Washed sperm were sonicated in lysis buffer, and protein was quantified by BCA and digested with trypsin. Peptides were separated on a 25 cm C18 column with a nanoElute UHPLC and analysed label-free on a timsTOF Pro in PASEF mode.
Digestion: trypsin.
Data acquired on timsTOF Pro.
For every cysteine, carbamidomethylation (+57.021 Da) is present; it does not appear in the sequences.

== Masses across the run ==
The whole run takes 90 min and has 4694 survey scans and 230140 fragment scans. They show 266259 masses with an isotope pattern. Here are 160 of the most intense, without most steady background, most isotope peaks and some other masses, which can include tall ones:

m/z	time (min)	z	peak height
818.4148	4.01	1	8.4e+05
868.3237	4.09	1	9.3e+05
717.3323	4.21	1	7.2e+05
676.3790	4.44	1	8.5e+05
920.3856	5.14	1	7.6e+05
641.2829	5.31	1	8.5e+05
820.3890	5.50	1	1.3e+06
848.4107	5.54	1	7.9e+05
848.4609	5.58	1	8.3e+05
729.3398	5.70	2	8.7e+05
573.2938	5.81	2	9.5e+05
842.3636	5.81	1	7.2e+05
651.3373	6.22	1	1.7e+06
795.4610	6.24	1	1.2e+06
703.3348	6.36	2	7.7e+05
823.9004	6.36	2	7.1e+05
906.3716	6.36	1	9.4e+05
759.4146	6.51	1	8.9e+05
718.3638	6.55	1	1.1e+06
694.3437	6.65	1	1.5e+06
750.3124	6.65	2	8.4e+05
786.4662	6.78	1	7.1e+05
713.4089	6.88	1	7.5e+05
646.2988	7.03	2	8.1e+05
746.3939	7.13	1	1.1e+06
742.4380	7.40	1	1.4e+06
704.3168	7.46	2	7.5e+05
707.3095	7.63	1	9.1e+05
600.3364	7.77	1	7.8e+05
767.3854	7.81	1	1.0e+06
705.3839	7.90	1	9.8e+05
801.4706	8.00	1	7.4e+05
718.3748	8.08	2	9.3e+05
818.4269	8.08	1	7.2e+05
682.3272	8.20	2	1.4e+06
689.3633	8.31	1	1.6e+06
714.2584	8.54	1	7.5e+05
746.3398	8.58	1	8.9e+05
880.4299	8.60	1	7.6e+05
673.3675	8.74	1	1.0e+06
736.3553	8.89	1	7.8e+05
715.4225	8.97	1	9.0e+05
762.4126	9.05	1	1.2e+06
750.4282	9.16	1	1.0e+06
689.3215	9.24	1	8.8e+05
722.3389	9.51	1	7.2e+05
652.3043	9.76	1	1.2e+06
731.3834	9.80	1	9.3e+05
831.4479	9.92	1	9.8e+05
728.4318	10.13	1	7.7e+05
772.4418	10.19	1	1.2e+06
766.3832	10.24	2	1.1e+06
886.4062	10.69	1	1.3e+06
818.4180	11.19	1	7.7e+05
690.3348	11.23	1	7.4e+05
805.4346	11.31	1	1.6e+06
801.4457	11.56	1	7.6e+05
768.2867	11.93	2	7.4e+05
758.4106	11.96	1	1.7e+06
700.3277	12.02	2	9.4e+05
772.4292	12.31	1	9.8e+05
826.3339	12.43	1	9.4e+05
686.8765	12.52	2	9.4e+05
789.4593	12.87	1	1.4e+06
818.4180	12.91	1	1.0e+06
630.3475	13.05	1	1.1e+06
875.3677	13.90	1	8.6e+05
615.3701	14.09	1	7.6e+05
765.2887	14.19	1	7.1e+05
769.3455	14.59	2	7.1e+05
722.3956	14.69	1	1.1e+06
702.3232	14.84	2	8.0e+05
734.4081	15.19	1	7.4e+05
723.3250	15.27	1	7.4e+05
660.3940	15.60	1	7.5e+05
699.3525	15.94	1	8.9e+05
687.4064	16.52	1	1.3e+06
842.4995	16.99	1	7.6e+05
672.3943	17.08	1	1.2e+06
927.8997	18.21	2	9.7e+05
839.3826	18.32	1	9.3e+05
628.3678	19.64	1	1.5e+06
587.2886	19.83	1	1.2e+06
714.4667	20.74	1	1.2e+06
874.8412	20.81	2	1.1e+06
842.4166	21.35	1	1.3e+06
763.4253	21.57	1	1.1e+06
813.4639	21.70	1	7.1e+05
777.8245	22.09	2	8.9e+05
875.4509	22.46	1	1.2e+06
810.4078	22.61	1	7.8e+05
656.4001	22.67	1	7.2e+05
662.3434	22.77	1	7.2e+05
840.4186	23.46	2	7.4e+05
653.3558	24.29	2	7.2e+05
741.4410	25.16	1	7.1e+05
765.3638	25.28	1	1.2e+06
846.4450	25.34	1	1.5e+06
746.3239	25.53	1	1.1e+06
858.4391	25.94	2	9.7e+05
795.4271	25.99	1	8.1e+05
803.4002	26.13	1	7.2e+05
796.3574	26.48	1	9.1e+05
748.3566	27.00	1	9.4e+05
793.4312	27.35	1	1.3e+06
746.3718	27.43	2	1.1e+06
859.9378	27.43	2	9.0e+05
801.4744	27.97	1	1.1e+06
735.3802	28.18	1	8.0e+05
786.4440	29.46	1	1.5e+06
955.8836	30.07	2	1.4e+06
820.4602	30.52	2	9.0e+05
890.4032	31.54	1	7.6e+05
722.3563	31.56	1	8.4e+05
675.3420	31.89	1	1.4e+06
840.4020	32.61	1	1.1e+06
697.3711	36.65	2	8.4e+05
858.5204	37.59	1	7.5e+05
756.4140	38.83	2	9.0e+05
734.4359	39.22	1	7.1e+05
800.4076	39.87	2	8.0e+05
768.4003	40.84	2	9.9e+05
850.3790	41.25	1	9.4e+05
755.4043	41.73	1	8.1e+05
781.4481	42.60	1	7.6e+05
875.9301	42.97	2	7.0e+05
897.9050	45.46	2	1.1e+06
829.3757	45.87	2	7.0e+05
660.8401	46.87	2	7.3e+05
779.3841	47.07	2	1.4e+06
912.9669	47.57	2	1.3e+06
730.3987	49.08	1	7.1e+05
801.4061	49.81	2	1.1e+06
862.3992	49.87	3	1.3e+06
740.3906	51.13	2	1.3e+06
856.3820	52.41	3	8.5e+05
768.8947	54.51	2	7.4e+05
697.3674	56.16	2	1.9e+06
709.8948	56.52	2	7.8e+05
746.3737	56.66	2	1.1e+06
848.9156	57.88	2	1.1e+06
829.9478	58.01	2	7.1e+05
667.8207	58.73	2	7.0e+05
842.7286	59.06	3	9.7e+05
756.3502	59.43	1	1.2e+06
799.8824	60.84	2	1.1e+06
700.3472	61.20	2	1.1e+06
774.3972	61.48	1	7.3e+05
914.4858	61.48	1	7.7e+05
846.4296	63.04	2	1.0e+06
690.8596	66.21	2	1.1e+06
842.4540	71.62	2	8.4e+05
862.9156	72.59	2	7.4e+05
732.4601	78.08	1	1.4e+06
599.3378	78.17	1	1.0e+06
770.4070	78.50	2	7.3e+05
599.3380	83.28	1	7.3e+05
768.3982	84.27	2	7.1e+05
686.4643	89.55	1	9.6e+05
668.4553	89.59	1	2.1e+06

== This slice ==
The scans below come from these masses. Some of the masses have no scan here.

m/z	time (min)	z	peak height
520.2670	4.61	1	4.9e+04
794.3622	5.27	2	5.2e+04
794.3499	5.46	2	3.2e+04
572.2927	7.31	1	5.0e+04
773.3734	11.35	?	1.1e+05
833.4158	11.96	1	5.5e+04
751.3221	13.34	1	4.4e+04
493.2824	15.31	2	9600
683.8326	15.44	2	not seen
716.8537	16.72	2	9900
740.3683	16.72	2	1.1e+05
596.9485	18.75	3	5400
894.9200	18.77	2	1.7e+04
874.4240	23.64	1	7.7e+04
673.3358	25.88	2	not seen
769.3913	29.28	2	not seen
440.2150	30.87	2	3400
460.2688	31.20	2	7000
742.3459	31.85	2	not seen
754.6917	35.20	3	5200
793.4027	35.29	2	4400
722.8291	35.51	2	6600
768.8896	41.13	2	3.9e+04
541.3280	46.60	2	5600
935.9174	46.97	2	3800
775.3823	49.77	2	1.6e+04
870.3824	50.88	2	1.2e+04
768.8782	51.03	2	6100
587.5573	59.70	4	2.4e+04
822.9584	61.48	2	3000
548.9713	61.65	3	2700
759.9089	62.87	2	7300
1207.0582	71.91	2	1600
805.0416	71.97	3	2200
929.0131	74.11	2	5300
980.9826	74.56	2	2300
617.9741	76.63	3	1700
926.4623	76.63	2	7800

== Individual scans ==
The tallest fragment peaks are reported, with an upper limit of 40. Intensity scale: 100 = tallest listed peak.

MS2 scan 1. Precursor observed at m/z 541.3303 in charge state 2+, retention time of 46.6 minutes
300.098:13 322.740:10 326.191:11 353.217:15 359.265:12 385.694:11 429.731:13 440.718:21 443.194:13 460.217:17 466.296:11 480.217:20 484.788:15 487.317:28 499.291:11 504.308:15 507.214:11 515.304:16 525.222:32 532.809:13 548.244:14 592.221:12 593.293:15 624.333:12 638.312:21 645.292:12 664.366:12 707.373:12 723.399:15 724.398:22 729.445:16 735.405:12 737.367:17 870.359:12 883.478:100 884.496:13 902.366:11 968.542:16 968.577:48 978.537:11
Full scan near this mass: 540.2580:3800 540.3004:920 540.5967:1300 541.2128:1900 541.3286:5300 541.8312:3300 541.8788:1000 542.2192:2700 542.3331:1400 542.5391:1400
First choice: LIS(-h2o)GLEQLVK
Estimated probability: 0.85
Close rivals: another sequence or form, 0.15
Matched peaks: y9 = 968.577, y4 = 487.317, y6 = 729.445, b7 = 723.399, y9++ = 484.788, b4 = 353.217, prec-NH3++ = 532.809, y3 = 359.265, b5 = 466.296

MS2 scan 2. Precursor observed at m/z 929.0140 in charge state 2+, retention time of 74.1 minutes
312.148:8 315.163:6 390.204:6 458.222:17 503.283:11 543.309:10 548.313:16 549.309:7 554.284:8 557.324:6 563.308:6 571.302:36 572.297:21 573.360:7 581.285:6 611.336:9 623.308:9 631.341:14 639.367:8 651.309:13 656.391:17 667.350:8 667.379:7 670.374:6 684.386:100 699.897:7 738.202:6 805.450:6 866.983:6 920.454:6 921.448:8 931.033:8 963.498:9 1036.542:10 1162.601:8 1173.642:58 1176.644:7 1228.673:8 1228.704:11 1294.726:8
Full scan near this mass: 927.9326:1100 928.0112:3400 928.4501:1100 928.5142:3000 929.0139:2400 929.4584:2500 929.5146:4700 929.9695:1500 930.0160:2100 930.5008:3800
First choice: LSEIQIPISAELPAFTK
Estimated probability: 0.90
Matched peaks: b6 = 684.386, y11 = 1173.642, b5 = 571.302, internal-SEIQ = 458.222, a6 = 656.391, a5 = 543.309, y9 = 963.498, internal-PISAEL = 611.336, b3-H2O = 312.148, b12 = 1294.726, b5-NH3 = 554.284, b6-NH3 = 667.379, y5 = 563.308, y7 = 805.450

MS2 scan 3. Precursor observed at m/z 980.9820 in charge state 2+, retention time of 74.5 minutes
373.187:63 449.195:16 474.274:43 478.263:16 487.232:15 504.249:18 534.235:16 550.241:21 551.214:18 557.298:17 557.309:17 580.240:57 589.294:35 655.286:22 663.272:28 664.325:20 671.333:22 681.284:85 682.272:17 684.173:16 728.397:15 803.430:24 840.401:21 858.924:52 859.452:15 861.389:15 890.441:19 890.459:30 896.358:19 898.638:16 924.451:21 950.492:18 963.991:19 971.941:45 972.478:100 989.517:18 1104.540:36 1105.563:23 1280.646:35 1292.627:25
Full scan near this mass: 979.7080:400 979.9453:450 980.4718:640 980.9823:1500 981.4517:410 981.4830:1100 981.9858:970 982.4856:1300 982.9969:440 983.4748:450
First choice: LMQLANWDVSTLDPMVK
Estimated probability: 0.99
Matched peaks: b8 = 972.478, b3 = 373.187, y15++ = 858.924, y4 = 474.274, y10 = 1104.540, y5 = 589.294, y8 = 890.459, y7 = 803.430, b7-NH3 = 840.401, y16++ = 924.451, y9 = 989.517, b5 = 557.309

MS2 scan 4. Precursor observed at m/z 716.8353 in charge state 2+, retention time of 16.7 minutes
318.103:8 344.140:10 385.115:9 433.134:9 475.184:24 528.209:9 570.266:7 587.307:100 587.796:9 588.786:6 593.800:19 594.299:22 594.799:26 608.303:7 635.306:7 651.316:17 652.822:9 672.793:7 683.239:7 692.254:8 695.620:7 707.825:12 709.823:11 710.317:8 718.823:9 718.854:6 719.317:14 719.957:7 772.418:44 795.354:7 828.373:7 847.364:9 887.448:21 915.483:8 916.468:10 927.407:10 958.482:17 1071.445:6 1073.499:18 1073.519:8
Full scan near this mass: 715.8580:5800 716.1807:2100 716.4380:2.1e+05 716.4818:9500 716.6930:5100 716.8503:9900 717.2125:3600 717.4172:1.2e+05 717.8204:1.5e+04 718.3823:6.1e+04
First choice: MDIDADGKPQTNK
Estimated probability: 0.99
Matched peaks: y5 = 587.307, y7 = 772.418, y11++ M+2 = 594.799, b4 = 475.184, y11++ M+1 = 594.299, y8 = 887.448, y11++ = 593.800, y9 = 958.482, y12++ = 651.316, prec-H2O++ = 707.825, internal-DID = 344.140, b5-H2O = 528.209, y10 = 1073.519, b10 = 1071.445

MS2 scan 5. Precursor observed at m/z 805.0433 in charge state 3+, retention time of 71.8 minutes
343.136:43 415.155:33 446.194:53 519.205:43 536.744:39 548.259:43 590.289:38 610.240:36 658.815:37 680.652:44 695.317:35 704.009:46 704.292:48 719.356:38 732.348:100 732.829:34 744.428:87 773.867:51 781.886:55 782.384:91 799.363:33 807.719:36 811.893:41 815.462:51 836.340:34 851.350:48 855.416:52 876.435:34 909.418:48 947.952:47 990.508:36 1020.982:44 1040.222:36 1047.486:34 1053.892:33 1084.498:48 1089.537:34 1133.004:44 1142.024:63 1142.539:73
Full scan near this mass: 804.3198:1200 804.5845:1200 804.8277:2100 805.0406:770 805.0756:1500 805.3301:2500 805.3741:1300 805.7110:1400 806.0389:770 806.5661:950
First choice: SGPFGQIFRPDNFVFGQSGAGNN
Estimated probability: 0.90
Matched peaks: b13++ = 732.348, b14++ M+1 = 782.384, b14++ = 781.886, b5 = 446.194, b15++ = 855.416, y8 = 704.292, y9 = 851.350, b17++ = 947.952, y6 = 519.205, b12++ = 658.815, b9 = 990.508, prec-NH3+++ = 799.363, y5-NH3 = 415.155

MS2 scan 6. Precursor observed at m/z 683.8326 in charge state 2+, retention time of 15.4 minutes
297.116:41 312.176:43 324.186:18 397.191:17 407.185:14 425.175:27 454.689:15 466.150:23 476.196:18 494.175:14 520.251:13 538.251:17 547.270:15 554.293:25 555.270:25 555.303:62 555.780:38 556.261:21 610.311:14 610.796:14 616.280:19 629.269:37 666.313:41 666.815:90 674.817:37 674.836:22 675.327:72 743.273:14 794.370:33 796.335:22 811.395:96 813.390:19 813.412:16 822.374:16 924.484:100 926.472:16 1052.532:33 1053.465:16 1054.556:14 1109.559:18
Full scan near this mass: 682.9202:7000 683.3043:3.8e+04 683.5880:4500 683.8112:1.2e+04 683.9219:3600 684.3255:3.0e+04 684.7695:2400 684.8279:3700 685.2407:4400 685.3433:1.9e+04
First choice: EQGQLQEELHR
Estimated probability: 0.99
Matched peaks: y7 = 924.484, y6 = 811.395, prec-NH3++ = 675.327, y2 = 312.176, b3-H2O = 297.116, b6-H2O = 666.313, y8 = 1052.532, y6-NH3 = 794.370, b4-H2O = 425.175, y4 = 554.293, prec-H2O++ = 674.836, b7-NH3 = 796.335, b5 = 556.261, y9 = 1109.559, b5-H2O = 538.251, y6-H2O++ = 397.191, y10-H2O++ = 610.311, y10-NH3++ = 610.796

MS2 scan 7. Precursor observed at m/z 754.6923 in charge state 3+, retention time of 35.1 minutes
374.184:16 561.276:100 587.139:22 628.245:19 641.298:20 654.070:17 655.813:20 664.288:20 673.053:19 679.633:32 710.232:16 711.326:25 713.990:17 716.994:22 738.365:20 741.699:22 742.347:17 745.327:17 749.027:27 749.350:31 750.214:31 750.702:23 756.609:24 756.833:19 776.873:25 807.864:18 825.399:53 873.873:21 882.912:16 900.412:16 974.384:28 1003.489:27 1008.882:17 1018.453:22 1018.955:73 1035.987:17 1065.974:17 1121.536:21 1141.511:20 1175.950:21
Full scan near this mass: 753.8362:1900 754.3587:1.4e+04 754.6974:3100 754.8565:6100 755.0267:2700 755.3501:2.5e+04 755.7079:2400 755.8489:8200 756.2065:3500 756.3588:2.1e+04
First choice: LLDCAHDSTKPAQSSLYEAR
Estimated probability: 0.90
Matched peaks: y10++ = 561.276, y7 = 825.399, y14++ = 776.873, y18++ = 1018.453, y19+++ = 716.994, y10 = 1121.536, y6 = 738.365, b10 = 1141.511, y19-H2O++ = 1065.974

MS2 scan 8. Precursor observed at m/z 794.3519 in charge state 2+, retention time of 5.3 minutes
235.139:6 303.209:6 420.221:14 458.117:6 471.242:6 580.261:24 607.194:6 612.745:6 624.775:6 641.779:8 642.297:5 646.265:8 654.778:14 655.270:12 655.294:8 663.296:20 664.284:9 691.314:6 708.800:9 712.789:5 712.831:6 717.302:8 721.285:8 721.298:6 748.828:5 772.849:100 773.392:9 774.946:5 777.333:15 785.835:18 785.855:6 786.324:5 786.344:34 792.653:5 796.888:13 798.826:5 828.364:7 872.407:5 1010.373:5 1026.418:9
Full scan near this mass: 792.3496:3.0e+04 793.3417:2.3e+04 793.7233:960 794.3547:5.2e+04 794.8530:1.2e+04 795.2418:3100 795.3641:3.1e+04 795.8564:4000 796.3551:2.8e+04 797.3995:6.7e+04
First choice: YVQK(carb)DGHHCCLK
Estimated probability: 0.85
Close rivals: another sequence or form, 0.15
Matched peaks: y4 = 580.261, y10++ = 663.296, y3 = 420.221, y10-NH3++ = 654.778, y8 = 1026.418, prec-NH3++ = 785.855, b11++ = 721.298, y11++ = 712.831, b11-NH3++ = 712.789

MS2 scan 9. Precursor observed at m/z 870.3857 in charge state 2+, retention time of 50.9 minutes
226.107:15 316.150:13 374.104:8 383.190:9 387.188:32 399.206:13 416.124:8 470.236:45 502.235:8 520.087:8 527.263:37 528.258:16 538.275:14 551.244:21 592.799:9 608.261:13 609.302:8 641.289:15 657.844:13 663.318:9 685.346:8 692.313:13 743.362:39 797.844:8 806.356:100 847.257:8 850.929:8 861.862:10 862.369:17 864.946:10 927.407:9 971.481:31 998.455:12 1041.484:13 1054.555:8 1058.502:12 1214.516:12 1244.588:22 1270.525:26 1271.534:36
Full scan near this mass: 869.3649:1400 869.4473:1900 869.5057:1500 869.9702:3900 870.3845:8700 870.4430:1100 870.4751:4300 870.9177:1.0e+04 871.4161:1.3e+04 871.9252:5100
First choice: GAPMLGPENTMMSFEK
Estimated probability: 0.90
Matched peaks: y14++ = 806.356, b5 = 470.236, b6 = 527.263, y11 M+1 = 1271.534, y11 = 1270.525, prec-NH3++ M+1 = 862.369, y5 = 641.289, y12++ = 692.313, prec-NH3++ = 861.862, y14-NH3++ = 797.844

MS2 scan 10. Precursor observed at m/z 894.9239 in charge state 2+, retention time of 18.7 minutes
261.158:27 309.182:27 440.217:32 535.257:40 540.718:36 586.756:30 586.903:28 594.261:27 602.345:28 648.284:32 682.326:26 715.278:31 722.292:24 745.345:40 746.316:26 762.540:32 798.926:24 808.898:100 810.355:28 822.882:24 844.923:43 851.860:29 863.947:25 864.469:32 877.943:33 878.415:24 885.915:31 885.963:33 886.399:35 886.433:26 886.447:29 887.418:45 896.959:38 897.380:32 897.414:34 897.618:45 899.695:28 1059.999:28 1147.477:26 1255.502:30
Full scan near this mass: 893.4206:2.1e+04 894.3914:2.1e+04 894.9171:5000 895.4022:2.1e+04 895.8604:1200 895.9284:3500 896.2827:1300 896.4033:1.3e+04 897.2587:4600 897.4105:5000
First choice: unidentified

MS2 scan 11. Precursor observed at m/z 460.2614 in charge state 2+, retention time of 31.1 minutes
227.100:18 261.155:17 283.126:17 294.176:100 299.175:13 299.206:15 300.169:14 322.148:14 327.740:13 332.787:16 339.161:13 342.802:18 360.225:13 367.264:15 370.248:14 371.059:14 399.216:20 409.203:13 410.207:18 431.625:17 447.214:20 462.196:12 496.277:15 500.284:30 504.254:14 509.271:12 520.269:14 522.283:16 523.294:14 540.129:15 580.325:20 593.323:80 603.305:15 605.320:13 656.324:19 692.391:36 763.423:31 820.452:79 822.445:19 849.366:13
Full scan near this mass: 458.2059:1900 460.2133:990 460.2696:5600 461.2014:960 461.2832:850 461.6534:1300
First choice: VGAVALDFK
Estimated probability: 0.99
Matched peaks: y2 = 294.176, y5 = 593.323, y8 = 820.452, y6 = 692.391, y7 = 763.423, internal-VALD = 399.216, internal-ALDF = 447.214, y4 = 522.283, y3 = 409.203

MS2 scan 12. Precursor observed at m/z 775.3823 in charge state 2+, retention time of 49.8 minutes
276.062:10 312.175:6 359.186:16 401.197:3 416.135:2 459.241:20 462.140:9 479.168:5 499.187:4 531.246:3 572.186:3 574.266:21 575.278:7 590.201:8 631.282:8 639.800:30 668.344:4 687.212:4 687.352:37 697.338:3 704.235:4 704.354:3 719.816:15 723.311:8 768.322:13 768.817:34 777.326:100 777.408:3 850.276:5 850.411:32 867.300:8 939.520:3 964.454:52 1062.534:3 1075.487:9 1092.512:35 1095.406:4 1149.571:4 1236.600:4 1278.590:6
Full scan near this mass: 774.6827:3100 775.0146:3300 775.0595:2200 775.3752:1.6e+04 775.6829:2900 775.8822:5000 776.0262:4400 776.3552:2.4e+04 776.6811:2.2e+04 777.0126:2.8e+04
First choice: TKEVQHNCQLHR
Estimated probability: 0.50
Close rivals: another sequence or form, 0.50
Matched peaks: y7 = 964.454, y8 = 1092.512, b3 = 359.186, y8-NH3 = 1075.487, y2 = 312.175

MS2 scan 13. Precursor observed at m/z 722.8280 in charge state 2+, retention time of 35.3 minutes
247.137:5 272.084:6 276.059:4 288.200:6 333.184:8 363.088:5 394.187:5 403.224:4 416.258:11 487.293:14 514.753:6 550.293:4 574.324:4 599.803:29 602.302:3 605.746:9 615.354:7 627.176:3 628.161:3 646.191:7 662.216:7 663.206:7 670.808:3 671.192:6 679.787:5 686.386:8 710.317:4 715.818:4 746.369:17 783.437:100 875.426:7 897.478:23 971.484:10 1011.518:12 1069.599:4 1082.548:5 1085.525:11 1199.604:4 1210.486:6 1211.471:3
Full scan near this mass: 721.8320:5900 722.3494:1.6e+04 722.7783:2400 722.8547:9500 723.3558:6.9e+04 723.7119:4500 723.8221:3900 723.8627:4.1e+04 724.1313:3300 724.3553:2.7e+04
First choice: DCSANNPAQAQLR
Estimated probability: 0.99
Matched peaks: y7 = 783.437, y8 = 897.478, y4 = 487.293, y9 = 1011.518, y3 = 416.258, y6 = 686.386, b6 = 662.216, y5 = 615.354, y2 = 288.200, b3 = 363.088, y10 = 1082.548, b2 = 276.059

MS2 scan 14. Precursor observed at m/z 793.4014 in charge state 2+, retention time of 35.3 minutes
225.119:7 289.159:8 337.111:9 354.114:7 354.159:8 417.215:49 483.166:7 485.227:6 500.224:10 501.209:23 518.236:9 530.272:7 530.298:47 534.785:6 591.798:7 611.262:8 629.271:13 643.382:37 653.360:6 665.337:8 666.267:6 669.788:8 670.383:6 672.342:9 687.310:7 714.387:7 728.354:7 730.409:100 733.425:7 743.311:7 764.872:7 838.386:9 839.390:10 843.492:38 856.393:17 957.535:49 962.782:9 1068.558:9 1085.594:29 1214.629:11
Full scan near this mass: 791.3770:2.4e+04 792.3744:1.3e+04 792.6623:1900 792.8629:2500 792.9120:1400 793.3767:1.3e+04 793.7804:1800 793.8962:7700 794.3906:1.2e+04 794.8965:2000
First choice: ELEEQNLSLIQNR
Estimated probability: 0.99
Matched peaks: y6 = 730.409, y8 = 957.535, y3 = 417.215, y4 = 530.298, y7 = 843.492, y5 = 643.382, y9 = 1085.594, b4 = 501.209, b7 = 856.393, b5 = 629.271, y10 = 1214.629, b7-H2O = 838.386, y9-NH3 = 1068.558, y11++ = 672.342, y2 = 289.159, b3-H2O = 354.159, b5-H2O = 611.262, b6 = 743.311, b2-H2O = 225.119, y9-NH3++ = 534.785, internal-EQNL = 485.227

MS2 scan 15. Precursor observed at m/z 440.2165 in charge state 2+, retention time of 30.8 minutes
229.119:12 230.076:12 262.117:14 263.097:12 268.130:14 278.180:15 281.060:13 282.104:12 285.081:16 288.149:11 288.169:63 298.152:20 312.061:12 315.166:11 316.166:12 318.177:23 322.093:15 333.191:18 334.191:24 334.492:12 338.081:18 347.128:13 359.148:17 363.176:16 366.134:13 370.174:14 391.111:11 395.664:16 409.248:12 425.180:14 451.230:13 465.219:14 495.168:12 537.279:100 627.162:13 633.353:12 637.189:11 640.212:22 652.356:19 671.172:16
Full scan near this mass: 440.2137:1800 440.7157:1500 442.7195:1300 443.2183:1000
First choice: NDIGFWK
Estimated probability: 0.85
Close rivals: another sequence or form, 0.15
Matched peaks: y4 = 537.279, y2 = 333.191, y2-NH3 = 316.166, b2 = 230.076, a3 = 315.166

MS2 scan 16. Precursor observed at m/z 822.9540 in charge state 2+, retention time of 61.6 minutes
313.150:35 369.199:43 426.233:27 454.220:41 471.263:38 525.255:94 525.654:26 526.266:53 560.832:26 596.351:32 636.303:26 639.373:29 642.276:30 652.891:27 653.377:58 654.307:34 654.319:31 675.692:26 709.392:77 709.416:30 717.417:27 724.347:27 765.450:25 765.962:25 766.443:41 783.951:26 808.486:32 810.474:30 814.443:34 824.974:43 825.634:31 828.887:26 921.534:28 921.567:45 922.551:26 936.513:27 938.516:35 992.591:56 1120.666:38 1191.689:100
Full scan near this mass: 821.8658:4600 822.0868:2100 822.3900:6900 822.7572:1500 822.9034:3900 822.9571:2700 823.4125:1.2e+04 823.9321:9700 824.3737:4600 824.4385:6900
First choice: DPGALAQALVVQLGHR
Estimated probability: 0.99
Matched peaks: y11 = 1191.689, y9 = 992.591, y8 = 921.567, y3 = 369.199, y10 = 1120.666, prec-NH3++ = 814.443, y11++ = 596.351, y7 = 808.486, y6 = 709.416, b10 = 936.513, y12++ = 652.891, y10++ = 560.832, b7-NH3 = 636.303, y15++ = 765.450

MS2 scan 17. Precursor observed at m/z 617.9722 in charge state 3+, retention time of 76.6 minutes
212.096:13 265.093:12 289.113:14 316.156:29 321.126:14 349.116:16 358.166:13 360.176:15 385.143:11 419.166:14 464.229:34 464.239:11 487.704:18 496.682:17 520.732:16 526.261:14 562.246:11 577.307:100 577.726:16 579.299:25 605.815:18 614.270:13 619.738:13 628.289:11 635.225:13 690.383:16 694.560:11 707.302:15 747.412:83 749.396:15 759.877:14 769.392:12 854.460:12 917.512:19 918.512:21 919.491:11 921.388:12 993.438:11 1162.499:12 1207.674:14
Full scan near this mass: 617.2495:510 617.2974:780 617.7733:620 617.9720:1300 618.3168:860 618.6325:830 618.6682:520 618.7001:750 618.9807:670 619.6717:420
First choice: SSNVGVEDFGLGLLMASR
Estimated probability: 0.90
Matched peaks: y5 = 577.307, y7 = 747.412, y4 = 464.229, y3-NH3 = 316.156, y9 M+1 = 918.512, y9 = 917.512, y6 = 690.383, b3 = 289.113, b6-H2O = 526.261, internal-SNVG = 358.166

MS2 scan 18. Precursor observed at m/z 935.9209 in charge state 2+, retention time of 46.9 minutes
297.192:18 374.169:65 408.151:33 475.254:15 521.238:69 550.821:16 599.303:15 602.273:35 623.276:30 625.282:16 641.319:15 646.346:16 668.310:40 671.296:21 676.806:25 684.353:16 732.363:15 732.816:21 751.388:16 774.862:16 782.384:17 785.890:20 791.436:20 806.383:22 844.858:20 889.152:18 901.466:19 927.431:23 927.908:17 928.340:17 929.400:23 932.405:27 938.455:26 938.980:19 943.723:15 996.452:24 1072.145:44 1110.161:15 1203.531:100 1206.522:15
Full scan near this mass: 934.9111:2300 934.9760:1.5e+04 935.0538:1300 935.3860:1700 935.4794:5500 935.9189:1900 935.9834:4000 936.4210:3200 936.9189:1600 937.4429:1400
First choice: MELFFPSSGGCGPANTAK
Estimated probability: 0.55
Close rivals: another sequence or form, 0.45
Matched peaks: y13 = 1203.531, b4 = 521.238, b3 = 374.169, b5 = 668.310, y13++ = 602.273, y10 = 932.405, b9 = 996.452, y7-NH3 = 641.319

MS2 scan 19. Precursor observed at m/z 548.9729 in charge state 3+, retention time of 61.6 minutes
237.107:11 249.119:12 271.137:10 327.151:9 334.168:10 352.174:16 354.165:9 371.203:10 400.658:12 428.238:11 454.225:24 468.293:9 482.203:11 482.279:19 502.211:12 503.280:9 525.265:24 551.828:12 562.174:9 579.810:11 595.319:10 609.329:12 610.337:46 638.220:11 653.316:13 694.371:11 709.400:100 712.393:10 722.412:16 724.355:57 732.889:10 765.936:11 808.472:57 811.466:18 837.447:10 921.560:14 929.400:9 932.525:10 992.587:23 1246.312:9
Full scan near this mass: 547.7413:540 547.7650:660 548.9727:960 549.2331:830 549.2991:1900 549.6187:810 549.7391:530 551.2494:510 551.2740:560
The same neutral mass as scan 16, in a different charge state and at about the same time. Shared peaks include that scan's y6, y7, y8 and y9.
First choice: DPGALAQALVVQLGHR
Estimated probability: 0.98
Matched peaks: y6 = 709.400, b8 = 724.355, y7 = 808.472, y5 = 610.337, b5 = 454.225, b6 = 525.265, y9 = 992.587, y4 = 482.279, y3-NH3 = 352.174, y8 = 921.560, b7 = 653.316, b9 = 837.447, internal-AQA = 271.137

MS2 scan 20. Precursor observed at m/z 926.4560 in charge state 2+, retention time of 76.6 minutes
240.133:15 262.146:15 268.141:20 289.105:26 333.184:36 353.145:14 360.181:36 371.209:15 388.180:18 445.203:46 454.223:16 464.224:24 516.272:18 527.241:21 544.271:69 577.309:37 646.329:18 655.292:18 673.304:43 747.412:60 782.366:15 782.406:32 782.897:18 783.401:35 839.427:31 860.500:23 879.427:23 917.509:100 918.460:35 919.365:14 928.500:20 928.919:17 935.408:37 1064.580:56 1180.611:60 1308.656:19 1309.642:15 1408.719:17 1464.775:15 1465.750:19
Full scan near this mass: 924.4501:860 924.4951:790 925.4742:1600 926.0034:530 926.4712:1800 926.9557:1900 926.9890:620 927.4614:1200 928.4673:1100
The same neutral mass as scan 17, in a different charge state and at about the same time. The peaks in common include scan 17's y4, y5, y7 and y9.
First choice: SSNVGVEDFGLGLLMASR
Estimated probability: 0.99
Matched peaks: y9 = 917.509, b6 = 544.271, y7 = 747.412, y10 = 1064.580, b5 = 445.203, b7 = 673.304, y5 = 577.309, b9 = 935.408, y3 = 333.184, y15++ = 782.406, y16++ = 839.427, y4 = 464.224, y8 = 860.500, b6-NH3 = 527.241, y12 = 1308.656, a6 = 516.272, b7-H2O = 655.292, y12-NH3++ = 646.329, b4 = 388.180, y14 = 1464.775, y2 = 262.146

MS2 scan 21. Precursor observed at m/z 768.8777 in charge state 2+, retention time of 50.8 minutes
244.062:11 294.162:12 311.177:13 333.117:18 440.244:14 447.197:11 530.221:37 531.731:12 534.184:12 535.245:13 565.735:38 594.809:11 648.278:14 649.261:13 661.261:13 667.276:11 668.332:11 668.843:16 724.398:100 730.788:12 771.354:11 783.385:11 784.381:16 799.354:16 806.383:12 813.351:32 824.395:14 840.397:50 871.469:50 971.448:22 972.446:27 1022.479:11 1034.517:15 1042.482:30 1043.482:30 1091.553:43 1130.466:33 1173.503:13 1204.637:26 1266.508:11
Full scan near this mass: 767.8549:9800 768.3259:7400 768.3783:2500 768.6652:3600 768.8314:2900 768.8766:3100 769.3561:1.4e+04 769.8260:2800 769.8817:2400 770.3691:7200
First choice: SNMLGYFPTTIHR
Estimated probability: 0.90
Matched peaks: y6 = 724.398, y7 = 871.469, y9 = 1091.553, b7 = 813.351, y10 = 1204.637, b3 = 333.117, y8 = 1034.517, b6-H2O = 648.278, b6-NH3 = 649.261, y2-H2O = 294.162, y11++ = 668.332

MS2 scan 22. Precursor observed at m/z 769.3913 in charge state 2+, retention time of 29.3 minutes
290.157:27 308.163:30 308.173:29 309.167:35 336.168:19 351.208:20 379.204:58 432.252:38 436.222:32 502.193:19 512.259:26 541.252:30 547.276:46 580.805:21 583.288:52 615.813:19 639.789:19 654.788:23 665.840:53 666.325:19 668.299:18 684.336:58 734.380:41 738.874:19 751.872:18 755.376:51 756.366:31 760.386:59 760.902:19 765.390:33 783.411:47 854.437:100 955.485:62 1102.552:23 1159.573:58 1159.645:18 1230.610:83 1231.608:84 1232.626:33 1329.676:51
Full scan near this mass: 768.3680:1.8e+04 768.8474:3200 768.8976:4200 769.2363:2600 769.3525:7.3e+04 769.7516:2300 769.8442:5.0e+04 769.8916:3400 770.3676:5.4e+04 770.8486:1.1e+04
First choice: AHVAGFTVAHDVSAR
Estimated probability: 0.99
Matched peaks: b9 = 854.437, y12 M+1 = 1231.608, y12 = 1230.610, y9 = 955.485, prec-H2O++ = 760.386, b4 = 379.204, y11 = 1159.573, b7 = 684.336, b6 = 583.288, y7 = 755.376, y13 = 1329.676, b8 = 783.411, y5 = 547.276, y4 = 432.252, b8-H2O = 765.390, b5 = 436.222, b3 = 308.173, b3-H2O = 290.157, y10 = 1102.552, a4 = 351.208, b7-H2O = 666.325, y12++ = 615.813

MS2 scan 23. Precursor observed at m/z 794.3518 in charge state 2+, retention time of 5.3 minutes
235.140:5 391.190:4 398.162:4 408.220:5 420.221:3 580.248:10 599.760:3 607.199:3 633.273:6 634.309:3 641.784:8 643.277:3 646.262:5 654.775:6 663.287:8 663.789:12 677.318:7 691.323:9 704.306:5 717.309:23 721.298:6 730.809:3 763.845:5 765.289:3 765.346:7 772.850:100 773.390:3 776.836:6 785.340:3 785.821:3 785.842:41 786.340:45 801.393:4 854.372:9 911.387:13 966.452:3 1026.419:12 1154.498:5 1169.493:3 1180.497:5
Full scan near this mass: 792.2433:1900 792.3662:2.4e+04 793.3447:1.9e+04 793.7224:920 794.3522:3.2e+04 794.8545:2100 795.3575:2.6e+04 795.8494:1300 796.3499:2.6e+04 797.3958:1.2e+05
Same precursor as scan 8 and at about the same time. A modification may sit on another residue here, which would move the fragments between the two sites. The peaks in common include scan 8's b11++, y3, y4 and y8.
First choice: (carb)-YVQKDGHHCCLK
Estimated probability: 0.80
Close rivals: YVQK(carb)DGHHCCLK, 0.05; another sequence or form, 0.15
Matched peaks (best match): prec-NH3++ M+1 = 786.340, prec-NH3++ = 785.842, y5 = 717.309, y7 = 911.387, y8 = 1026.419, y4 = 580.248, y6 = 854.372, y11++ = 691.323, y10++ = 641.784, b5 = 677.318, b11++ = 721.298, y10-NH3++ = 633.273, y9 = 1154.498, prec-H2O++ = 785.340, y3 = 420.221

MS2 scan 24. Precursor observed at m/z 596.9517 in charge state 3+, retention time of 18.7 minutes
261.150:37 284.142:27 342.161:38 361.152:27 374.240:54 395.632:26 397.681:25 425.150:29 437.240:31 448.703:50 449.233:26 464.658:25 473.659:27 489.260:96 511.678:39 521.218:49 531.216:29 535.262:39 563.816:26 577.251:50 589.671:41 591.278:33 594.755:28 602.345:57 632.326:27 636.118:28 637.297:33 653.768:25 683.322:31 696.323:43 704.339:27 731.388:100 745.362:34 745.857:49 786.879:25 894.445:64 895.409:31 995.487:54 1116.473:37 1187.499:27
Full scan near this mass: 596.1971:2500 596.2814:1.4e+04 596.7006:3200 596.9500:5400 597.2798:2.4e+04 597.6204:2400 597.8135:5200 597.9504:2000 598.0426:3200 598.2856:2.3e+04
First choice: GDKPHMQTYEIDLNK
Estimated probability: 0.99
Matched peaks: y6 = 731.388, y4 = 489.260, y7 = 894.445, y5 = 602.345, y8 = 995.487, y3 = 374.240, b9-NH3++ = 521.218, y11++ = 696.323, b5 = 535.262, y2 = 261.150, prec-NH3+++ = 591.278, b8 = 895.409, b10 = 1187.499, internal-MQT = 361.152, b7++ = 397.681

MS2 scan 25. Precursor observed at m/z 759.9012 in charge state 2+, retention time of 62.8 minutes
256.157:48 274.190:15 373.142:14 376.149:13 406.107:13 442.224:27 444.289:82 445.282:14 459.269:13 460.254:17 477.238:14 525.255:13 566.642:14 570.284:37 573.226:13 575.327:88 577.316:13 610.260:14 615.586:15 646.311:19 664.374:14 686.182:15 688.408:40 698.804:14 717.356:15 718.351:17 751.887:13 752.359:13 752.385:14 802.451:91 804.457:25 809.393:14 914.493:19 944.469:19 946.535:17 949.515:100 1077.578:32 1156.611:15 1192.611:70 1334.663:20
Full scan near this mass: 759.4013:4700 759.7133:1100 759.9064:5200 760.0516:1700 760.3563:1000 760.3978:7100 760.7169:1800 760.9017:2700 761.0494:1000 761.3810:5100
First choice: LAAADQFNIMGIVR
Estimated probability: 0.99
Matched peaks: y8 = 949.515, y7 = 802.451, y5 = 575.327, y4 = 444.289, y10 = 1192.611, y6 = 688.408, b6 = 570.284, y9 = 1077.578, b5 = 442.224, y12 = 1334.663, b9 = 944.469, b7 = 717.356, y2 = 274.190

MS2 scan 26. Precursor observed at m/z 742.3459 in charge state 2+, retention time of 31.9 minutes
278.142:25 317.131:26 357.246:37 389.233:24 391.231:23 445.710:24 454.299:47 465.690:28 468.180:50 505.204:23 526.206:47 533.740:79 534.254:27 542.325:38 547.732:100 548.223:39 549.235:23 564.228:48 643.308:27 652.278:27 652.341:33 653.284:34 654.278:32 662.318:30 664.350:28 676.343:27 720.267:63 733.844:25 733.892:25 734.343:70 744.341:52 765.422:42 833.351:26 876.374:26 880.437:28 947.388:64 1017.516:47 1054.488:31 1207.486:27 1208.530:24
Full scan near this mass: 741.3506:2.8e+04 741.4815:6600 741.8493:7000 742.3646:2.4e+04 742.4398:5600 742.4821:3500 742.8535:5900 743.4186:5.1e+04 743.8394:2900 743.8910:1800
First choice: CGVLECSHSPPLK
Estimated probability: 0.65
Close rivals: another sequence or form, 0.35
Matched peaks: b10++ = 564.228, y4 = 454.299, y7 = 765.422, y3 = 357.246, y9 = 1054.488, prec-NH3++ = 733.844

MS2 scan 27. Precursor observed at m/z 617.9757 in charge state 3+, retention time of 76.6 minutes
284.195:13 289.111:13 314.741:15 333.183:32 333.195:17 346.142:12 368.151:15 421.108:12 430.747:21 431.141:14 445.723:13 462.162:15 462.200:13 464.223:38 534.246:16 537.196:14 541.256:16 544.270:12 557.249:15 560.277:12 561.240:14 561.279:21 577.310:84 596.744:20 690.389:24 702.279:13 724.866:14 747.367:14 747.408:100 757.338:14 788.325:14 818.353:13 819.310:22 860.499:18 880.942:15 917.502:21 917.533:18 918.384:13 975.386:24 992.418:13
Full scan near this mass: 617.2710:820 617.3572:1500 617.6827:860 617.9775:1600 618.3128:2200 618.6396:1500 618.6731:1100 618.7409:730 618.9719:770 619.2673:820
The same neutral mass as scan 20, at another charge and at about the same time. The peaks in common include scan 20's b6, y3, y4, y5, y7, y8 and y9.
First choice: SSNVGVEDFGLGLLMASR
Estimated probability: 0.99
Matched peaks: y7 = 747.408, y5 = 577.310, y4 = 464.223, y3 = 333.183, y6 = 690.389, b10-NH3 = 975.386, y8++ = 430.747, y9 = 917.502, y8 = 860.499, b8 = 788.325, b3 = 289.111, b10 = 992.418, internal-LGL = 284.195, b9-NH3 = 918.384, b6 = 544.270, y5-NH3 = 560.277

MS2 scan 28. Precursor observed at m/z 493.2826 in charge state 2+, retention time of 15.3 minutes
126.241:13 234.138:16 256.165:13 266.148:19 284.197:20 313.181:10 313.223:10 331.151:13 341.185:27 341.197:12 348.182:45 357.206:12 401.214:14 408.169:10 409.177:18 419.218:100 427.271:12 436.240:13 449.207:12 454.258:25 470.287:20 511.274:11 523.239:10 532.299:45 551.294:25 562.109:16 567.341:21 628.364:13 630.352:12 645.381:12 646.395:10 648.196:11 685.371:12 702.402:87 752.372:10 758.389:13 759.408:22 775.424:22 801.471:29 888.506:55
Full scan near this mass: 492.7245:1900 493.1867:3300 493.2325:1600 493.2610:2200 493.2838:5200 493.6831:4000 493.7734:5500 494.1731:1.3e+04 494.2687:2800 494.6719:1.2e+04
First choice: PSVGLIANSK
Estimated probability: 0.99
Matched peaks: y4 = 419.218, y7 = 702.402, y9 = 888.506, y3 = 348.182, y5 = 532.299, y8 = 801.471, b5 = 454.258, b6 = 567.341, b3-H2O = 266.148, y2 = 234.138, y9-NH3++ = 436.240, internal-SVGL = 357.206, y7-NH3 = 685.371, y6 = 645.381

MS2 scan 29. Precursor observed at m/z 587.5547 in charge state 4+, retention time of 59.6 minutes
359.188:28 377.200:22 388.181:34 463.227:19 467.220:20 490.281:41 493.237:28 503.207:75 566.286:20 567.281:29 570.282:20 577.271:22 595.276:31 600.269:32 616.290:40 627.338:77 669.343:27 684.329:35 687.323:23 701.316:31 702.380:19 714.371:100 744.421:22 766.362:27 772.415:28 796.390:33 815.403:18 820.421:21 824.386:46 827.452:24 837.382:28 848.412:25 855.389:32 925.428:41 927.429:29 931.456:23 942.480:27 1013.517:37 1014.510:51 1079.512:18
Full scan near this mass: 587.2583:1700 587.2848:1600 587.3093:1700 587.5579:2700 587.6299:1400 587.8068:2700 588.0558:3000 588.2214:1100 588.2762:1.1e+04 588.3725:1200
First choice: LT(-h2o)LYDIAHTPGVAADLSHIETK
Estimated probability: 0.20
Close rivals: LTLYD(-h2o)IAHTPGVAADLSHIETK, 0.10; LTLYDIAHT(-h2o)PGVAADLSHIETK, 0.05; another sequence or form, 0.65
Matched peaks (best match): y6 = 714.371, y5 = 627.338, y4 = 490.281, y9 = 1013.517, y3-H2O = 359.188, b7 = 772.415, y13++ = 669.343, y8 = 942.480, y7 = 827.452, a7 = 744.421, y3 = 377.200, b5-H2O = 570.282, internal-SHIE = 467.220, y8-NH3++ = 463.227, y16-NH3++ = 815.403

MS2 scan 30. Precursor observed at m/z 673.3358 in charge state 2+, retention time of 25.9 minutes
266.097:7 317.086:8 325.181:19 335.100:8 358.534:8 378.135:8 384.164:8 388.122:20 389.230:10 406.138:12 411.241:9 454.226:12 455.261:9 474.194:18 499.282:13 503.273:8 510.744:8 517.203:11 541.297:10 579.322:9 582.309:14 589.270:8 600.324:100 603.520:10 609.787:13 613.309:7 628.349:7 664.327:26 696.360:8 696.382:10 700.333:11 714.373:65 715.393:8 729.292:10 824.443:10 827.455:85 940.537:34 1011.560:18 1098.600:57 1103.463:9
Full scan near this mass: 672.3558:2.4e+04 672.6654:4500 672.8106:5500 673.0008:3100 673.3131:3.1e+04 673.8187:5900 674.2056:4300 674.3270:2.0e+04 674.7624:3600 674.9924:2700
First choice: SCSALLNPNLEK
Estimated probability: 0.99
Matched peaks: y5 = 600.324, y7 = 827.455, y6 = 714.373, y10 = 1098.600, y8 = 940.537, prec-H2O++ = 664.327, b4-H2O = 388.122, y9 = 1011.560, y5-H2O = 582.309, b4 = 406.138, internal-PNLE = 454.226, y10-NH3++ = 541.297, y3 = 389.230, b3-H2O = 317.086, b3 = 335.100, y4 = 503.273, y6-H2O = 696.360

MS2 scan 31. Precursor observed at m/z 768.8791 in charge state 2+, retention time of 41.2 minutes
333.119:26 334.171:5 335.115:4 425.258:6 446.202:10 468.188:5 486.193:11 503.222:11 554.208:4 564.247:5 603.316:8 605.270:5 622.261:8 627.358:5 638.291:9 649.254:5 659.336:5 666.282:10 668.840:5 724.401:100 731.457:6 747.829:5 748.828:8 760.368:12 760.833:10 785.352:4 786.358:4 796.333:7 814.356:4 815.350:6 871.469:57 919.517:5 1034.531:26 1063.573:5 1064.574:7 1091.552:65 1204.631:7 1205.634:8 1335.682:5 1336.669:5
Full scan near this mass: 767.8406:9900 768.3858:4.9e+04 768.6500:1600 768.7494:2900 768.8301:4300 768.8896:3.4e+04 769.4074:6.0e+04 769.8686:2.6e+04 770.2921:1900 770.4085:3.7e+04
The same precursor as scan 21, but 10 min earlier. The peaks in common include scan 21's b3, y6, y7, y8, y9 and y10.
First choice: SNMLGYFPTTIHR
Estimated probability: 0.99
Matched peaks: y6 = 724.401, y9 = 1091.552, y7 = 871.469, y8 = 1034.531, b3 = 333.119, prec-NH3++ = 760.368, b5 = 503.222, b5-NH3 = 486.193, b4 = 446.202, b6 = 666.282, a6 = 638.291, y10 M+1 = 1205.634, y10 = 1204.631, b7-NH3 = 796.333, y3 = 425.258, y11-H2O++ = 659.336, y11 = 1335.682, b6-NH3 = 649.254, internal-LGY = 334.171

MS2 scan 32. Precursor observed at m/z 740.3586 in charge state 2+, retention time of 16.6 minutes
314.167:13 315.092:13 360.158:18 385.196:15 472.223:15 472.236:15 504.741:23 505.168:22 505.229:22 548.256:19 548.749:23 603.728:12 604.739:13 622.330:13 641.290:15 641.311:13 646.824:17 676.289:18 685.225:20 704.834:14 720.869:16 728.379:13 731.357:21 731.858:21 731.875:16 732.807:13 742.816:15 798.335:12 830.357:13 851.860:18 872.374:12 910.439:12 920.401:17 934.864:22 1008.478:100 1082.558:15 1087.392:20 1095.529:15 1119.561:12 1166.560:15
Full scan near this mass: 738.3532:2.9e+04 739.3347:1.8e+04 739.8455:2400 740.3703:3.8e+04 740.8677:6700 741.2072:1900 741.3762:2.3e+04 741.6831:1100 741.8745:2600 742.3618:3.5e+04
First choice: AELASPLNEADGHR
Estimated probability: 0.90
Matched peaks: y9 = 1008.478, y9++ = 504.741, prec-NH3++ = 731.858, prec-H2O++ = 731.357, y10++ = 548.256, y10 = 1095.529, b5 = 472.236, y11 = 1166.560, y13++ = 704.834, b3 = 314.167, y7 = 798.335

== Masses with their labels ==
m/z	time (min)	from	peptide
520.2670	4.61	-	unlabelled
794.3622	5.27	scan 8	YVQK(carb)DGHHCCLK
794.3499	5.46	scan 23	(carb)-YVQKDGHHCCLK (site uncertain)
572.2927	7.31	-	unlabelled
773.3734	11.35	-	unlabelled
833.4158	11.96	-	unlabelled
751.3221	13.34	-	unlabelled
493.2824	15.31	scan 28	PSVGLIANSK
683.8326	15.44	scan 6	EQGQLQEELHR
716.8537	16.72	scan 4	MDIDADGKPQTNK
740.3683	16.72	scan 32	AELASPLNEADGHR
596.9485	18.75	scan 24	GDKPHMQTYEIDLNK
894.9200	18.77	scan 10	unlabelled
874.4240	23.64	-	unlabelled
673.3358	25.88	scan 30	SCSALLNPNLEK
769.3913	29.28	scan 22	AHVAGFTVAHDVSAR
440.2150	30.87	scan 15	NDIGFWK
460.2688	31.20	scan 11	VGAVALDFK
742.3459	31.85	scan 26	CGVLECSHSPPLK (uncertain)
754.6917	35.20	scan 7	LLDCAHDSTKPAQSSLYEAR
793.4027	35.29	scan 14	ELEEQNLSLIQNR
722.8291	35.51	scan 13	DCSANNPAQAQLR
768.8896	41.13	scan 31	SNMLGYFPTTIHR
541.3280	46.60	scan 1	LIS(-h2o)GLEQLVK
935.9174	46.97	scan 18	MELFFPSSGGCGPANTAK (uncertain)
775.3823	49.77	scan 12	TKEVQHNCQLHR (uncertain)
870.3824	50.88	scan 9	GAPMLGPENTMMSFEK
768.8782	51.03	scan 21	SNMLGYFPTTIHR
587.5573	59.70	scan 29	LT(-h2o)LYDIAHTPGVAADLSHIETK (only a guess)
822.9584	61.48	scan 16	DPGALAQALVVQLGHR
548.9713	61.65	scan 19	DPGALAQALVVQLGHR
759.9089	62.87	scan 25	LAAADQFNIMGIVR
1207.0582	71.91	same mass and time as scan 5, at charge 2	SGPFGQIFRPDNFVFGQSGAGNN
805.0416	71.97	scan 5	SGPFGQIFRPDNFVFGQSGAGNN
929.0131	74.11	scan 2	LSEIQIPISAELPAFTK
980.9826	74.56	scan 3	LMQLANWDVSTLDPMVK
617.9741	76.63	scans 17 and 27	SSNVGVEDFGLGLLMASR
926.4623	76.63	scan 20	SSNVGVEDFGLGLLMASR